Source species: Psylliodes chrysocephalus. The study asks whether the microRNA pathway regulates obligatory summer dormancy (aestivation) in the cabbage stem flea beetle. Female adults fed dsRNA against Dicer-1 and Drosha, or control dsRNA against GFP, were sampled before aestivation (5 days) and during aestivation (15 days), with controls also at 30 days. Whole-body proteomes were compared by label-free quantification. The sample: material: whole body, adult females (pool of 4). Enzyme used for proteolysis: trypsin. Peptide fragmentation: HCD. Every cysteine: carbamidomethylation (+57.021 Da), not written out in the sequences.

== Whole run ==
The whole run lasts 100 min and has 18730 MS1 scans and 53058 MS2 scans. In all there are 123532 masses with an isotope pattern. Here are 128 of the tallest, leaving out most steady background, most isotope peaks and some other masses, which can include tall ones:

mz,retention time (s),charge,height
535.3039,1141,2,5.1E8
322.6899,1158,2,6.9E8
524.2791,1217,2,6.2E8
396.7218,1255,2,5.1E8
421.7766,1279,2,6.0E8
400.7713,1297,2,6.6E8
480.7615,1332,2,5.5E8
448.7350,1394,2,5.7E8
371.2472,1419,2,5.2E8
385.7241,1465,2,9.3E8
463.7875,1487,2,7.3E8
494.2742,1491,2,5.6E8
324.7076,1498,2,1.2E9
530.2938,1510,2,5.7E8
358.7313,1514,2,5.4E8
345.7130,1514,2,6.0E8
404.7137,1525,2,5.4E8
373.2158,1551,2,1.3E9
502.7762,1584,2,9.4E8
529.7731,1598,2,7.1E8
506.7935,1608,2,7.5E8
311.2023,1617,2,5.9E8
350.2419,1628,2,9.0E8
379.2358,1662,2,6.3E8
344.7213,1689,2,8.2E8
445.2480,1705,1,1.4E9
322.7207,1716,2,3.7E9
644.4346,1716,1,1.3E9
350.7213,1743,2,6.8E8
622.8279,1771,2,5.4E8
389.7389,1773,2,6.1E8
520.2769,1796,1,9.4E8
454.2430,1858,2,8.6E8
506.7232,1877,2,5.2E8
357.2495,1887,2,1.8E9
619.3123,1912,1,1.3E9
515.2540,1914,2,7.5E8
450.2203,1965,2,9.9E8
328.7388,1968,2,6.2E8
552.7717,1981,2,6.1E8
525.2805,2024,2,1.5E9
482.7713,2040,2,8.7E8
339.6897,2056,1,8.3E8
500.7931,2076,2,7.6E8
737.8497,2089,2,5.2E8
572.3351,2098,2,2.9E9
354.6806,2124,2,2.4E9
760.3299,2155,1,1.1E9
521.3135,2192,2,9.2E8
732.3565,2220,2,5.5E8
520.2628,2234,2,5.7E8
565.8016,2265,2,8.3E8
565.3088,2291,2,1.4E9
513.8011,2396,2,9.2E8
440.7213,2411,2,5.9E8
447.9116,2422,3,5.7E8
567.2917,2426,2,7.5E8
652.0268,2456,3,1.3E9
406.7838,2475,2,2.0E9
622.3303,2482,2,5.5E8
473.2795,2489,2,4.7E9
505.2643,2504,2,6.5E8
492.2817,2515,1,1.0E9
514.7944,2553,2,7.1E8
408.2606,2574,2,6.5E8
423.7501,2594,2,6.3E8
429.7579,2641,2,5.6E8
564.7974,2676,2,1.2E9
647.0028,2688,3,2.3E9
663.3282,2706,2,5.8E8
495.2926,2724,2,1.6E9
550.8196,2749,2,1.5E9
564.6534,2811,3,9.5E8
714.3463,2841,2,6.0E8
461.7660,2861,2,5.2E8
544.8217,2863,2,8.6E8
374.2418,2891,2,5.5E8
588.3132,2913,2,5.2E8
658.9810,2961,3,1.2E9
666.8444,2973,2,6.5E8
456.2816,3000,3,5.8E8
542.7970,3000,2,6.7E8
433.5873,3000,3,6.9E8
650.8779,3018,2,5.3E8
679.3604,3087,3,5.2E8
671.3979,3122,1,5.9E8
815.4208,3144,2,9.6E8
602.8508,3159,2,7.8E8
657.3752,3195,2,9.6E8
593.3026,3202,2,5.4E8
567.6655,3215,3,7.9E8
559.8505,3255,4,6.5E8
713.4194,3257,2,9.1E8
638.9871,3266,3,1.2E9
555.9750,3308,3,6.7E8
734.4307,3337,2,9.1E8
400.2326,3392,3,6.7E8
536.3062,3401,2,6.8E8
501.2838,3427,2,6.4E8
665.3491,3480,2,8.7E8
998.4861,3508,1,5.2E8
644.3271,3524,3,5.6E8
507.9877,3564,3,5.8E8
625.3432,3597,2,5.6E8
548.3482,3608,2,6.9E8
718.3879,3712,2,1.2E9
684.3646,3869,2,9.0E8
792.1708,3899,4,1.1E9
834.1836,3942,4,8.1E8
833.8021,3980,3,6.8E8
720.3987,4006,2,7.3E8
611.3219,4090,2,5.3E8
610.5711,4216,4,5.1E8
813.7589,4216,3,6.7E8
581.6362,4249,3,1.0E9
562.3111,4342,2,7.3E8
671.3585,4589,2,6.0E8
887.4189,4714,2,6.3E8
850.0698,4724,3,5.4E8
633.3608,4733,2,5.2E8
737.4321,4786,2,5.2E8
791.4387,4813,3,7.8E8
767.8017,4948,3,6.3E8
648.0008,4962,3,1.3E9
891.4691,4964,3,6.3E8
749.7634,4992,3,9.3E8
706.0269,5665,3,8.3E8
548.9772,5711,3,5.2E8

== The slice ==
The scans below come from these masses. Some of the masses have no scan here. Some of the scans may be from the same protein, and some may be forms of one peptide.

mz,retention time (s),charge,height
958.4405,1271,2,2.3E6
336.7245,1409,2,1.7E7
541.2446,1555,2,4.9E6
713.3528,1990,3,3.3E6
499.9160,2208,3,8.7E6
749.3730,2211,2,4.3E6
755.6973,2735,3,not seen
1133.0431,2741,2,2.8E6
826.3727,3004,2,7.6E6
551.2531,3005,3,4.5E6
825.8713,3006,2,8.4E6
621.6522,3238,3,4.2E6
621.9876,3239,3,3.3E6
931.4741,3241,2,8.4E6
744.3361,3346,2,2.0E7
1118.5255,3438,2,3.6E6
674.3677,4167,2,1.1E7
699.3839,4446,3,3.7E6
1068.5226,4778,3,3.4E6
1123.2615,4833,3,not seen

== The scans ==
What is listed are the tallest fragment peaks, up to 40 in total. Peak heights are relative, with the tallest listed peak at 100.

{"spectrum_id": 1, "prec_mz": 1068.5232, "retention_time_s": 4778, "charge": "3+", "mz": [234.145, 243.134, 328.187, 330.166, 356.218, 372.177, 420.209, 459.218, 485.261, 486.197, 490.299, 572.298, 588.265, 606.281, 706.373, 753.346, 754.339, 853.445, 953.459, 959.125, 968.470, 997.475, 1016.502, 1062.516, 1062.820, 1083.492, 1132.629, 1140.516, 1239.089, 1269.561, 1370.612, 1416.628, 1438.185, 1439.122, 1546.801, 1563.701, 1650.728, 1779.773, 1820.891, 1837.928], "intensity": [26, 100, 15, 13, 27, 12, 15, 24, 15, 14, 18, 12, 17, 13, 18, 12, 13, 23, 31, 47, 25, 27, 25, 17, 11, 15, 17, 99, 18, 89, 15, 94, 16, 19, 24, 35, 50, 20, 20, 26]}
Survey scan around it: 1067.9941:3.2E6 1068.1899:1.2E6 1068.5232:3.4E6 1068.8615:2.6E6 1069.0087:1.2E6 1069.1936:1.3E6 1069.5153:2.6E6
Call: LVDPSTITHLFQLTEHTGCVMTGMIADSK selected as M+1 (confidence 0.90)
Explained peaks: 1269.56 y12, 959.13 y26+++, 997.48 y27+++, 234.15 y2, 1239.09 y22++, 1062.52 precursor-NH3+++, 1438.19 y26++, 328.19 b3, 420.21 y4, 1370.61 y13, 754.34 y14++

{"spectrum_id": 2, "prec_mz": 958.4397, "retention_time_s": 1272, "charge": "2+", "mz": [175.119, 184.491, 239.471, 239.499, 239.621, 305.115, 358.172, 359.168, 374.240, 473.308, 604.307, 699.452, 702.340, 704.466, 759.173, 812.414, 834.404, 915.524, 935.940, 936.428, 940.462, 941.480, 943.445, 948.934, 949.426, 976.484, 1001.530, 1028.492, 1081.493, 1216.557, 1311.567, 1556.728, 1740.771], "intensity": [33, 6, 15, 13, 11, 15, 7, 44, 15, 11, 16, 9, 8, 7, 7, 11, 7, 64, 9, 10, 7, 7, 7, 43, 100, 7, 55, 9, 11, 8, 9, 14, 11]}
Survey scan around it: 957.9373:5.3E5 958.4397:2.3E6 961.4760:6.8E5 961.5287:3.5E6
Call: RSDITESYETETGAAER selected as M+1 (confidence 0.85)
Explained peaks: 949.43 precursor-NH3++, 359.17 b3, 948.93 precursor-H2O++, 175.12 y1, 604.31 y6, 1556.73 y14, 1081.49 b9, 1740.77 b16, 1311.57 b11, 702.34 b6, 834.40 y8, 358.17 y3-NH3

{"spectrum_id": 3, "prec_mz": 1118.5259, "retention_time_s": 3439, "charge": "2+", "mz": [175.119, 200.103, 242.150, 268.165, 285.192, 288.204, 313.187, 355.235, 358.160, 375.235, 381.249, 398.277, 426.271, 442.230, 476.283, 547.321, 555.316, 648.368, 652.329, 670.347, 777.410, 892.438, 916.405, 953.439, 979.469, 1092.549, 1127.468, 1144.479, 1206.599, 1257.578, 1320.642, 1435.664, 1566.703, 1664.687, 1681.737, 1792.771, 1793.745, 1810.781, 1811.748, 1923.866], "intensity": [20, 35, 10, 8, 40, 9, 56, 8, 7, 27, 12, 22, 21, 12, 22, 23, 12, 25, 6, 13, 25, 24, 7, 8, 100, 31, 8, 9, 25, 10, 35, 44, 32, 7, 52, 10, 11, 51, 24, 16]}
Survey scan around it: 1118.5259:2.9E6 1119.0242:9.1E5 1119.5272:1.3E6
Call: AGALLEDMDNNISDETATSIR (confidence 0.99)
Explained peaks: 979.47 y9, 313.19 b4, 1681.74 y15, 1810.78 y16, 1435.66 y13, 285.19 a4, 1320.64 y12, 200.10 b3, 1566.70 y14, 1092.55 y10, 375.24 y3, 648.37 y6, 777.41 y7, 1206.60 y11, 892.44 y8, 547.32 y5, 476.28 y4, 398.28 a5, 426.27 b5, 175.12 y1, 1923.87 y17, 670.35 b7, 555.32 b6, 1793.75 y16-NH3, 242.15 int. GAL, 1792.77 y16-H2O, 1257.58 b12, 288.20 y2, 1127.47 b11-NH3, 953.44 y17-H2O++, 355.24 int. GALL, 916.41 b9, 358.16 int. LED, 652.33 b7-H2O

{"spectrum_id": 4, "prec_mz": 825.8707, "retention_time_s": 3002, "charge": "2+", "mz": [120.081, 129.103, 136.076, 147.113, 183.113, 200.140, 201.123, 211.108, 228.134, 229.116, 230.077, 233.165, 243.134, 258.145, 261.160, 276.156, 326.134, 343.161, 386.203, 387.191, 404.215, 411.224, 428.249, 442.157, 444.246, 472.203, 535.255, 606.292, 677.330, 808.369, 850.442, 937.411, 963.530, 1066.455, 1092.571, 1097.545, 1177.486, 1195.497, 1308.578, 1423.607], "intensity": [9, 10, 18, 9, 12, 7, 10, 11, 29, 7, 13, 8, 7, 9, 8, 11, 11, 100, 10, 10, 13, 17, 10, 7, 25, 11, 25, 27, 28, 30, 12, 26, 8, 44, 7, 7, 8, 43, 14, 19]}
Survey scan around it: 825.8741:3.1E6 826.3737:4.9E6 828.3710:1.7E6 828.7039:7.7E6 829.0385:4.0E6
Call: LNDLEEEMAAMQEK (confidence 0.99)
Explained peaks: 343.16 b3, 1066.46 y9, 1195.50 y10, 808.37 y7, 228.13 b2, 677.33 y6, 606.29 y5, 937.41 y8, 535.26 y4, 1423.61 y12, 1308.58 y11, 404.22 y3, 230.08 int. ND, 326.13 b3-NH3, 211.11 b2-NH3, 276.16 y2, 472.20 int. NDLE, 387.19 y3-NH3, 201.12 int. DL-CO, 129.10 y1-H2O, 386.20 y3-H2O, 147.11 y1, 258.15 y2-H2O, 1177.49 y10-H2O, 243.13 int. LE, 229.12 int. DL, 200.14 a2

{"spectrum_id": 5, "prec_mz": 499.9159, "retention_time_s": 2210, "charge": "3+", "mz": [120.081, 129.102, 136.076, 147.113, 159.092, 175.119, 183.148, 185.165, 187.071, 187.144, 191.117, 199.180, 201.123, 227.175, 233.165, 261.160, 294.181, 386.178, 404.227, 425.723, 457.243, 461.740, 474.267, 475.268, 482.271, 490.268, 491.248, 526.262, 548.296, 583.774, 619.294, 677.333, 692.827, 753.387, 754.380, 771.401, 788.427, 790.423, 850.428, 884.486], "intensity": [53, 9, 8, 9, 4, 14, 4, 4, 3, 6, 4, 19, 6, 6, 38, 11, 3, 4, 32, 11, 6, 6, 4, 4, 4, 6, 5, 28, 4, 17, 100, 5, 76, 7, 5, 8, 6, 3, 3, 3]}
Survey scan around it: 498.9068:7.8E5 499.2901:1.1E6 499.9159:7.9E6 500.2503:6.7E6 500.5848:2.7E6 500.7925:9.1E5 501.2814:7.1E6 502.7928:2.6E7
Call: IFADEDLEFSRR (confidence 0.99)
Explained peaks: 619.29 y10++, 692.83 y11++, 120.08 immonium F, 233.17 a2, 404.23 y6++, 526.26 y8++, 583.77 y9++, 175.12 y1, 261.16 b2, 461.74 y7++, 677.33 y5-NH3, 548.30 y4-NH3, 790.42 y6-NH3, 187.07 int. AD

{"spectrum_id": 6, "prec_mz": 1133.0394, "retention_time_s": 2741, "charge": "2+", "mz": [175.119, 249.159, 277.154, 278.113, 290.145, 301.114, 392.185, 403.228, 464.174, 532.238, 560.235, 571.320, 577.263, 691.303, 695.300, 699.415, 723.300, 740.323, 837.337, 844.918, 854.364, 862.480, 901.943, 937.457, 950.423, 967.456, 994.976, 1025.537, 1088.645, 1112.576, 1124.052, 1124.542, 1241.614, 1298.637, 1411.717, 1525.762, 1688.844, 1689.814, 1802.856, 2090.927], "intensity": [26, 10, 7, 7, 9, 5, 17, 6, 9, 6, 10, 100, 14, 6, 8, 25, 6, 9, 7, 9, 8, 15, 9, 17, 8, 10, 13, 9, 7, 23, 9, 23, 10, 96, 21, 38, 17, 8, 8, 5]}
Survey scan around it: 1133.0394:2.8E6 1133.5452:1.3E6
Call: LYDANYNIGESYYKPALDR (confidence 0.90)
Explained peaks: 571.32 y5, 1298.64 y11, 1525.76 y13, 175.12 y1, 699.42 y6, 1112.58 y9, 1124.54 precursor-NH3++, 1411.72 y12, 392.19 b3, 1688.84 y14, 937.46 y16++, 862.48 y7, 577.26 b5, 994.98 y17++, 967.46 b8, 560.24 b5-NH3, 249.16 a2, 1241.61 y10, 901.94 y15++, 1124.05 precursor-H2O++, 740.32 b6, 844.92 y14++, 290.15 y2, 1025.54 y8, 464.17 int. YDAN, 854.36 b7, 1802.86 y15, 950.42 b8-NH3, 278.11 int. NY, 837.34 b7-NH3, 277.15 b2, 403.23 y3, 723.30 b6-NH3, 301.11 int. DAN

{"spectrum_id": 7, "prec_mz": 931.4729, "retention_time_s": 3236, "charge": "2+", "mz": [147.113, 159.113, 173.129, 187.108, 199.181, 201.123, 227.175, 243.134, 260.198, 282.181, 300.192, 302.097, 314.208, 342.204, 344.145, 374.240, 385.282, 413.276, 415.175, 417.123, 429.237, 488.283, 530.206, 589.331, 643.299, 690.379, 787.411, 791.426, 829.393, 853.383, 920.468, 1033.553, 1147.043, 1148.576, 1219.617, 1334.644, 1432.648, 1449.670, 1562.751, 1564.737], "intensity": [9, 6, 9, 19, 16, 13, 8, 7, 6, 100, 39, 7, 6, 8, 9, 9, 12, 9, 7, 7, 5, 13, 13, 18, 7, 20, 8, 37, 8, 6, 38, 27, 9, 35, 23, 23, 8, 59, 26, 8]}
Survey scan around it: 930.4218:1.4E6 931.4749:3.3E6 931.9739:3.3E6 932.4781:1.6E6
Call: VSIIDDADLETTTNNLK (confidence 0.99)
Explained peaks: 282.18 b3-H2O, 1449.67 y13, 300.19 b3, 920.47 y8, 791.43 y7, 1148.58 y10, 1033.55 y9, 1562.75 y14, 1334.64 y12, 1219.62 y11, 690.38 y6, 187.11 b2, 589.33 y5, 199.18 int. II-CO, 488.28 y4, 201.12 int. SI, 385.28 a4, 147.11 y1, 344.15 int. IDD, 413.28 b4, 374.24 y3, 173.13 int. SI-CO, 829.39 b8, 1432.65 y13-NH3, 227.18 int. II, 342.20 int. IID, 417.12 int. DDAD, 302.10 int. DDA, 243.13 int. LE, 314.21 int. SII, 159.11 a2, 260.20 y2, 429.24 int. SIID

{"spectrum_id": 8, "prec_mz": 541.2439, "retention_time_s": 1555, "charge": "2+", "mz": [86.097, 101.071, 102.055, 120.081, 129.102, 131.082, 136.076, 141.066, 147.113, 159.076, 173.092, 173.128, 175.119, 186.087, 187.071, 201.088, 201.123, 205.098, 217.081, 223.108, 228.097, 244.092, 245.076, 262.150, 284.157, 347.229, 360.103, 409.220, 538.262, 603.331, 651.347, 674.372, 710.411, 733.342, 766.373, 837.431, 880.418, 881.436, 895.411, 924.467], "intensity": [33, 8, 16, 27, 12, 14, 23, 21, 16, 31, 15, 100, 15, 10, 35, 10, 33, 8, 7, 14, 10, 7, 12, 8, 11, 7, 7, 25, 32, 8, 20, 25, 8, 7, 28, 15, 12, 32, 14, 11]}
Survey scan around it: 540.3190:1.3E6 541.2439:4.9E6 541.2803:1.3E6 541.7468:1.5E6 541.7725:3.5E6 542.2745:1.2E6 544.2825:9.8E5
Call: ADEDLEFSR (confidence 0.99)
Explained peaks: 187.07 b2, 86.10 immonium L/I, 538.26 y4, 159.08 a2, 766.37 y6, 120.08 immonium F, 409.22 y3, 651.35 y5, 102.06 immonium E, 175.12 y1, 895.41 y7, 262.15 y2, 360.10 int. DED

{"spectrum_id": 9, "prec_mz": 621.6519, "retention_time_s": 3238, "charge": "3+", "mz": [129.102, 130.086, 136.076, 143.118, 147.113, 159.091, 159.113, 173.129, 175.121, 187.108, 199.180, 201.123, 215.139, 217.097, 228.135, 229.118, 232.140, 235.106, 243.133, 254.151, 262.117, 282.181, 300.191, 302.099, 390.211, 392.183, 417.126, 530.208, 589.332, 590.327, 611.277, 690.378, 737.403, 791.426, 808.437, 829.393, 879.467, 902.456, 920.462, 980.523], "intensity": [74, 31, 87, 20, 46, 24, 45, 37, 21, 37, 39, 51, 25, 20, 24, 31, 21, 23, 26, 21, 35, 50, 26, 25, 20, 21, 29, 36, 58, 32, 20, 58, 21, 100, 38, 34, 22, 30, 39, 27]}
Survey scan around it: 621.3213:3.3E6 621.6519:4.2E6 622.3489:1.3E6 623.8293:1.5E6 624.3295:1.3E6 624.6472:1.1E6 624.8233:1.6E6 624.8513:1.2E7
Call: VSIIDDADLETTTNNLK selected as M+1 (confidence 0.99)
Explained peaks: 791.43 y7, 129.10 y1-H2O, 690.38 y6, 589.33 y5, 282.18 b3-H2O, 147.11 y1, 159.11 a2, 920.46 y8, 187.11 b2, 829.39 b8, 130.09 y1-NH3, 902.46 y8-H2O, 417.13 int. DDAD, 300.19 b3, 302.10 int. DDA

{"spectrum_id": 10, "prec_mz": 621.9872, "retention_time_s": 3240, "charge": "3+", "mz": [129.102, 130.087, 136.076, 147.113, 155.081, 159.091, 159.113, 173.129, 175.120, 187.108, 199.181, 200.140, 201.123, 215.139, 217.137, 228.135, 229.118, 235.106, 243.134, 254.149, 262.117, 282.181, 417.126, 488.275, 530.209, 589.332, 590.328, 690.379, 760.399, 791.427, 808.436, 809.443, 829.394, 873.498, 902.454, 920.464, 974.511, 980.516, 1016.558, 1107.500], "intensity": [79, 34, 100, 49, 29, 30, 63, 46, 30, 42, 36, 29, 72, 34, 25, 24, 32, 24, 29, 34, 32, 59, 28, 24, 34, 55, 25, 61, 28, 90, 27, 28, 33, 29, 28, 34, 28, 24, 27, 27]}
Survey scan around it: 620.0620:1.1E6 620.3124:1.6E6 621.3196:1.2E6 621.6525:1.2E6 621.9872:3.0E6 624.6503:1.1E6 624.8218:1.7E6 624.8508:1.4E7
Call: VSIIDDADLETTTNNLK selected as M+2 (confidence 0.99)
Explained peaks: 791.43 y7, 129.10 y1-H2O, 159.11 a2, 690.38 y6, 282.18 b3-H2O, 589.33 y5, 147.11 y1, 187.11 b2, 130.09 y1-NH3, 920.46 y8, 829.39 b8, 417.13 int. DDAD, 902.45 y8-H2O

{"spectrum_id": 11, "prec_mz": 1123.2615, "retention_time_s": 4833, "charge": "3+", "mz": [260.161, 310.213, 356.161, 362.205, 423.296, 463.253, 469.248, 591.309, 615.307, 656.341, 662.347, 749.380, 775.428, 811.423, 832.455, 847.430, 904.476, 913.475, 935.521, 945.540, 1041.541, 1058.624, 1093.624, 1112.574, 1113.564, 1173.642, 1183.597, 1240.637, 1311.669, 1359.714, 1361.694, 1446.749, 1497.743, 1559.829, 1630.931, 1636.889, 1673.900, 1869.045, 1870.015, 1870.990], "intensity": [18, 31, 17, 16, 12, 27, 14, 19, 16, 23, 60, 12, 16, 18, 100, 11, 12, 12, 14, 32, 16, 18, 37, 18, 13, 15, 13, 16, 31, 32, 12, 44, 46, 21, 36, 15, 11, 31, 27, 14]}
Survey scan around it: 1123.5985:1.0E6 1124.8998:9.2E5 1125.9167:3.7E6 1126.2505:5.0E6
Call: AGFDKPSPIQAQAWPVLLSGEDLIGIAQTGTGK selected as M+2 (confidence 0.99)
Explained peaks: 832.46 y9, 662.35 y7, 1497.74 b14, 1446.75 y15, 1359.71 y14, 945.54 y10, 1869.05 y19, 310.21 int. PVL, 1311.67 b13, 463.25 y5, 656.34 b13++, 1559.83 y16, 591.31 y6, 1058.62 y11, 1112.57 b11, 775.43 y8, 362.21 y4, 1240.64 b12, 1041.54 b10, 1173.64 y12, 749.38 b14++, 913.48 b9, 423.30 int. PVLL

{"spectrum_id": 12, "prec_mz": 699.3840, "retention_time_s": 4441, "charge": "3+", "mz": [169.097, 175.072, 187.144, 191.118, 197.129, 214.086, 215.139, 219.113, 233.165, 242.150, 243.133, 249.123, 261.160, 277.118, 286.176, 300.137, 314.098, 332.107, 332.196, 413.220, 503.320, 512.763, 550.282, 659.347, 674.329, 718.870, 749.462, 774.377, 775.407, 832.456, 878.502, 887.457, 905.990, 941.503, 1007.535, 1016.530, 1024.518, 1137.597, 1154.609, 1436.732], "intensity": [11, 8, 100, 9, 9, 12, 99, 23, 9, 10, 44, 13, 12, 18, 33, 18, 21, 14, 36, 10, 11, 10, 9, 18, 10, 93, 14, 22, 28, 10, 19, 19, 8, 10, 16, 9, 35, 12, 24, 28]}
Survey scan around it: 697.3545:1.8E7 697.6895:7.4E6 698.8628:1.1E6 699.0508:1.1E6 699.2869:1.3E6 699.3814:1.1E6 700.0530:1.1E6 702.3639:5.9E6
Call: TLAFLLPAMIHIDGQTTPR selected as M+1 (confidence 0.99)
Explained peaks: 187.14 a2, 215.14 b2, 718.87 y13++, 332.20 int. LAF, 1024.52 y9, 286.18 b3, 775.41 y14++, 1436.73 y13, 219.11 int. AF, 774.38 y7, 887.46 y8, 659.35 y6, 300.14 int. PAM, 261.16 int. FL, 1137.60 y10, 169.10 int. PA, 413.22 int. LPAM, 512.76 y9++, 191.12 int. AF-CO, 233.17 int. FL-CO, 550.28 int. PAMIH, 197.13 b2-H2O

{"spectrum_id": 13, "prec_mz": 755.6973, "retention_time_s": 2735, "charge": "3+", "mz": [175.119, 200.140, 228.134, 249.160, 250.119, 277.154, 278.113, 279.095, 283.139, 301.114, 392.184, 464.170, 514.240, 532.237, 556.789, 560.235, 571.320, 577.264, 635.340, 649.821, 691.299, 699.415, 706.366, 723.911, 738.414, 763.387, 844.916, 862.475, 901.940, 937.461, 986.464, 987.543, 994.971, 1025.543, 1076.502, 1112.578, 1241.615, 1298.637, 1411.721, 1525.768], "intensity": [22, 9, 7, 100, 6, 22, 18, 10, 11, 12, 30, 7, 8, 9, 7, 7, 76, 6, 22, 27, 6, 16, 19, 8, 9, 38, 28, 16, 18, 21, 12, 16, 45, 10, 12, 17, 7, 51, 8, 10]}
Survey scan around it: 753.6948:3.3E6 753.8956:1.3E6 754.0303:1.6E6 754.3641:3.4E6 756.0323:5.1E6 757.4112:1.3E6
The same neutral mass as scan 6, at another charge and at about the same time. Recurring here: that scan's y10, y11, y12, y13, y14++, y15++, y16++ and y17++.
Call: LYDANYNIGESYYKPALDR (confidence 0.99)
Explained peaks: 249.16 a2, 571.32 y5, 1298.64 y11, 994.97 y17++, 763.39 y13++, 392.18 b3, 844.92 y14++, 649.82 y11++, 277.15 b2, 175.12 y1, 937.46 y16++, 706.37 y12++, 278.11 int. NY, 901.94 y15++, 1112.58 y9, 699.42 y6, 862.48 y7, 1076.50 y18++, 986.46 y17-NH3++, 301.11 int. DAN, 1025.54 y8, 1525.77 y13, 200.14 int. NI-CO, 1411.72 y12, 1241.62 y10, 228.13 int. NI, 560.24 b5-NH3, 556.79 y9++, 250.12 int. NY-CO, 577.26 b5

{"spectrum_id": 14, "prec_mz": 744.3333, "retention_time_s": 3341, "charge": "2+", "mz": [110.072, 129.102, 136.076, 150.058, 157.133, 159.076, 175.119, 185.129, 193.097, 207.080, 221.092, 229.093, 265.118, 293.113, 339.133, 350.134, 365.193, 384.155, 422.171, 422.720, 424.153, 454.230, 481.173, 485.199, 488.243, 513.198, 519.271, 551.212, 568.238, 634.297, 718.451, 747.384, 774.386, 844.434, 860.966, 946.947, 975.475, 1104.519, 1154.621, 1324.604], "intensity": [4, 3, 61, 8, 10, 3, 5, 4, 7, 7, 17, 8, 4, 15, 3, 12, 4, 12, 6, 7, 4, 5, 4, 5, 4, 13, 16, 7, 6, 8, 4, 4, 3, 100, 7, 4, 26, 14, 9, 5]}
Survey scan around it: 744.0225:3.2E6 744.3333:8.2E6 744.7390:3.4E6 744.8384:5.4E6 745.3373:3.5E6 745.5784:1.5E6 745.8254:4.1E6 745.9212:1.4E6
Call: YGYEMPIDALCR (confidence 0.99)
Explained peaks: 844.43 y7, 136.08 immonium Y, 975.48 y8, 221.09 b2, 519.27 y4, 293.11 int. YE, 1104.52 y9, 513.20 b4, 350.13 int. GYE, 384.16 b3, 157.13 int. AL-CO, 634.30 y5, 422.72 y7++, 193.10 a2, 175.12 y1, 1324.60 y11, 485.20 a4, 365.19 y6-H2O++, 747.38 y6, 424.15 int. YEM, 265.12 int. YE-CO, 481.17 int. GYEM, 185.13 int. AL, 488.24 y8++

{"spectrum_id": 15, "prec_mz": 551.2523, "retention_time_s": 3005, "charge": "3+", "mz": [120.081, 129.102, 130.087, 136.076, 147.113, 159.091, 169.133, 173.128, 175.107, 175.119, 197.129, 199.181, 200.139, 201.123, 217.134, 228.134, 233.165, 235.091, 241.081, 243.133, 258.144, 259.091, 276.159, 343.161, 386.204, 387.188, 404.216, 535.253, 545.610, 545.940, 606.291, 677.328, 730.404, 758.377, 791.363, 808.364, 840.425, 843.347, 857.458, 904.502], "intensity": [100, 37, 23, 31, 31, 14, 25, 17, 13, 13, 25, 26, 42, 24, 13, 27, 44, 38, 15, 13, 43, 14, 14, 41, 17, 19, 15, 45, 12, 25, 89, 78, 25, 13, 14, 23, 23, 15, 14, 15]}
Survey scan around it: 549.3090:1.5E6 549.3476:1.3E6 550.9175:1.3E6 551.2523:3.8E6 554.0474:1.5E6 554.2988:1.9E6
Call: LNDLEEEMAAMQEK selected as M+1 (confidence 0.99)
Explained peaks: 606.29 y5, 677.33 y6, 535.25 y4, 258.14 y2-H2O, 200.14 a2, 343.16 b3, 129.10 y1-H2O, 147.11 y1, 228.13 b2, 130.09 y1-NH3, 808.36 y7, 387.19 y3-NH3, 386.20 y3-H2O, 241.08 int. EE-H2O, 404.22 y3, 259.09 int. EE, 276.16 y2, 243.13 int. LE

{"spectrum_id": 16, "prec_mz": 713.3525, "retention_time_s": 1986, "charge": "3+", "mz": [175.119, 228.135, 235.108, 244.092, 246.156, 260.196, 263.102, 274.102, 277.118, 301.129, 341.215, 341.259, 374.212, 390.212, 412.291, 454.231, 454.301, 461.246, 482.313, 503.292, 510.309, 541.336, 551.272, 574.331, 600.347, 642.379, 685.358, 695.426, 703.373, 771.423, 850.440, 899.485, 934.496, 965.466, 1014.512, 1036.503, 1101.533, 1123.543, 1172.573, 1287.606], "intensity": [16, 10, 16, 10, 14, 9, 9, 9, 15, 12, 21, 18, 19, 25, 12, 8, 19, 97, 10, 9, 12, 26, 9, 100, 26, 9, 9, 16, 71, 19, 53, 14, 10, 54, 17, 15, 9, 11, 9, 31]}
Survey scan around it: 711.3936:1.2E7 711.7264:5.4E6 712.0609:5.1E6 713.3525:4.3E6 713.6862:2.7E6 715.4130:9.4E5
Call: KLVAETEQDSADFEISQAR selected as M+1 (confidence 0.99)
Explained peaks: 574.33 y5, 461.25 y4, 703.37 y6, 965.47 y8, 850.44 y7, 1287.61 b12, 541.34 b5, 374.21 y3, 771.42 b7, 341.26 b3, 1014.51 b9, 235.11 int. DF-CO, 175.12 y1, 1036.50 y9, 277.12 int. FE, 246.16 y2, 899.49 b8, 412.29 b4, 1123.54 y10, 244.09 int. QD, 685.36 y6-H2O, 1172.57 b11, 642.38 b6, 1101.53 b10, 263.10 int. DF, 274.10 int. DSA, 551.27 b10++

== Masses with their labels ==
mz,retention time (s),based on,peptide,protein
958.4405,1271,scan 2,RSDITESYETETGAAER selected as M+1,Uncharacterized protein (A0A9P0GKL5)
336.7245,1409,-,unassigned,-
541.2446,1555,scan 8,ADEDLEFSR,Uncharacterized protein (A0A9P0GKL5)
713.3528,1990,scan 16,KLVAETEQDSADFEISQAR selected as M+1,Uncharacterized protein (A0A9P0GKL5)
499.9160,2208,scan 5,IFADEDLEFSRR,Uncharacterized protein (A0A9P0GKL5)
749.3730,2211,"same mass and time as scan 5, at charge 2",IFADEDLEFSRR,Uncharacterized protein (A0A9P0GKL5)
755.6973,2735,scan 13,LYDANYNIGESYYKPALDR,Uncharacterized protein (A0A9P0GKL5)
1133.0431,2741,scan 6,LYDANYNIGESYYKPALDR,Uncharacterized protein (A0A9P0GKL5)
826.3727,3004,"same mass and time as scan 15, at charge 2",LNDLEEEMAAMQEK selected as M+1,Uncharacterized protein (A0A9P0GKL5)
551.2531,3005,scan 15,LNDLEEEMAAMQEK selected as M+1,Uncharacterized protein (A0A9P0GKL5)
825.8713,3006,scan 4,LNDLEEEMAAMQEK,Uncharacterized protein (A0A9P0GKL5)
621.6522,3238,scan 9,VSIIDDADLETTTNNLK selected as M+1,Uncharacterized protein (A0A9P0GKL5)
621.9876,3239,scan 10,VSIIDDADLETTTNNLK selected as M+2,Uncharacterized protein (A0A9P0GKL5)
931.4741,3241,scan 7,VSIIDDADLETTTNNLK,Uncharacterized protein (A0A9P0GKL5)
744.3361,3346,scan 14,YGYEMPIDALCR,Proteasome subunit alpha type (A0A9P0CYB7)
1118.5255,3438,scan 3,AGALLEDMDNNISDETATSIR,Uncharacterized protein (A0A9P0GKL5)
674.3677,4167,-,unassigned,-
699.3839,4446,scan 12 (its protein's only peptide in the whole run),TLAFLLPAMIHIDGQTTPR selected as M+1,RNA helicase (A0A9P0CID6) (rests on one peptide)
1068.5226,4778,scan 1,LVDPSTITHLFQLTEHTGCVMTGMIADSK selected as M+1,Proteasome subunit alpha type (A0A9P0CYB7)
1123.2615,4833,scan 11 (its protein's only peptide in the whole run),AGFDKPSPIQAQAWPVLLSGEDLIGIAQTGTGK selected as M+2,RNA helicase (A0A9P0CID6) (rests on one peptide)

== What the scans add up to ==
- Scans 1 and 14: 2 peptides of Proteasome subunit alpha type (PSYICH_LOCUS7971, A0A9P0CYB7). These scans cover residues 60-88 and 105-116 of its 246 residues.
- Scans 2, 3, 4, 5, 6, 7, 8, 9, 10, 13, 15 and 16: 8 peptides of Uncharacterized protein (PSYICH_LOCUS12260, A0A9P0GKL5). These scans cover residues 15-33, 81-92, 114-134, 142-158, 224-240, 249-262 and 275-293 of its 312 residues.
- Scans 11 and 12: 2 peptides of RNA helicase (PSYICH_LOCUS2707, A0A9P0CID6). These scans cover residues 269-320 of its 675 residues.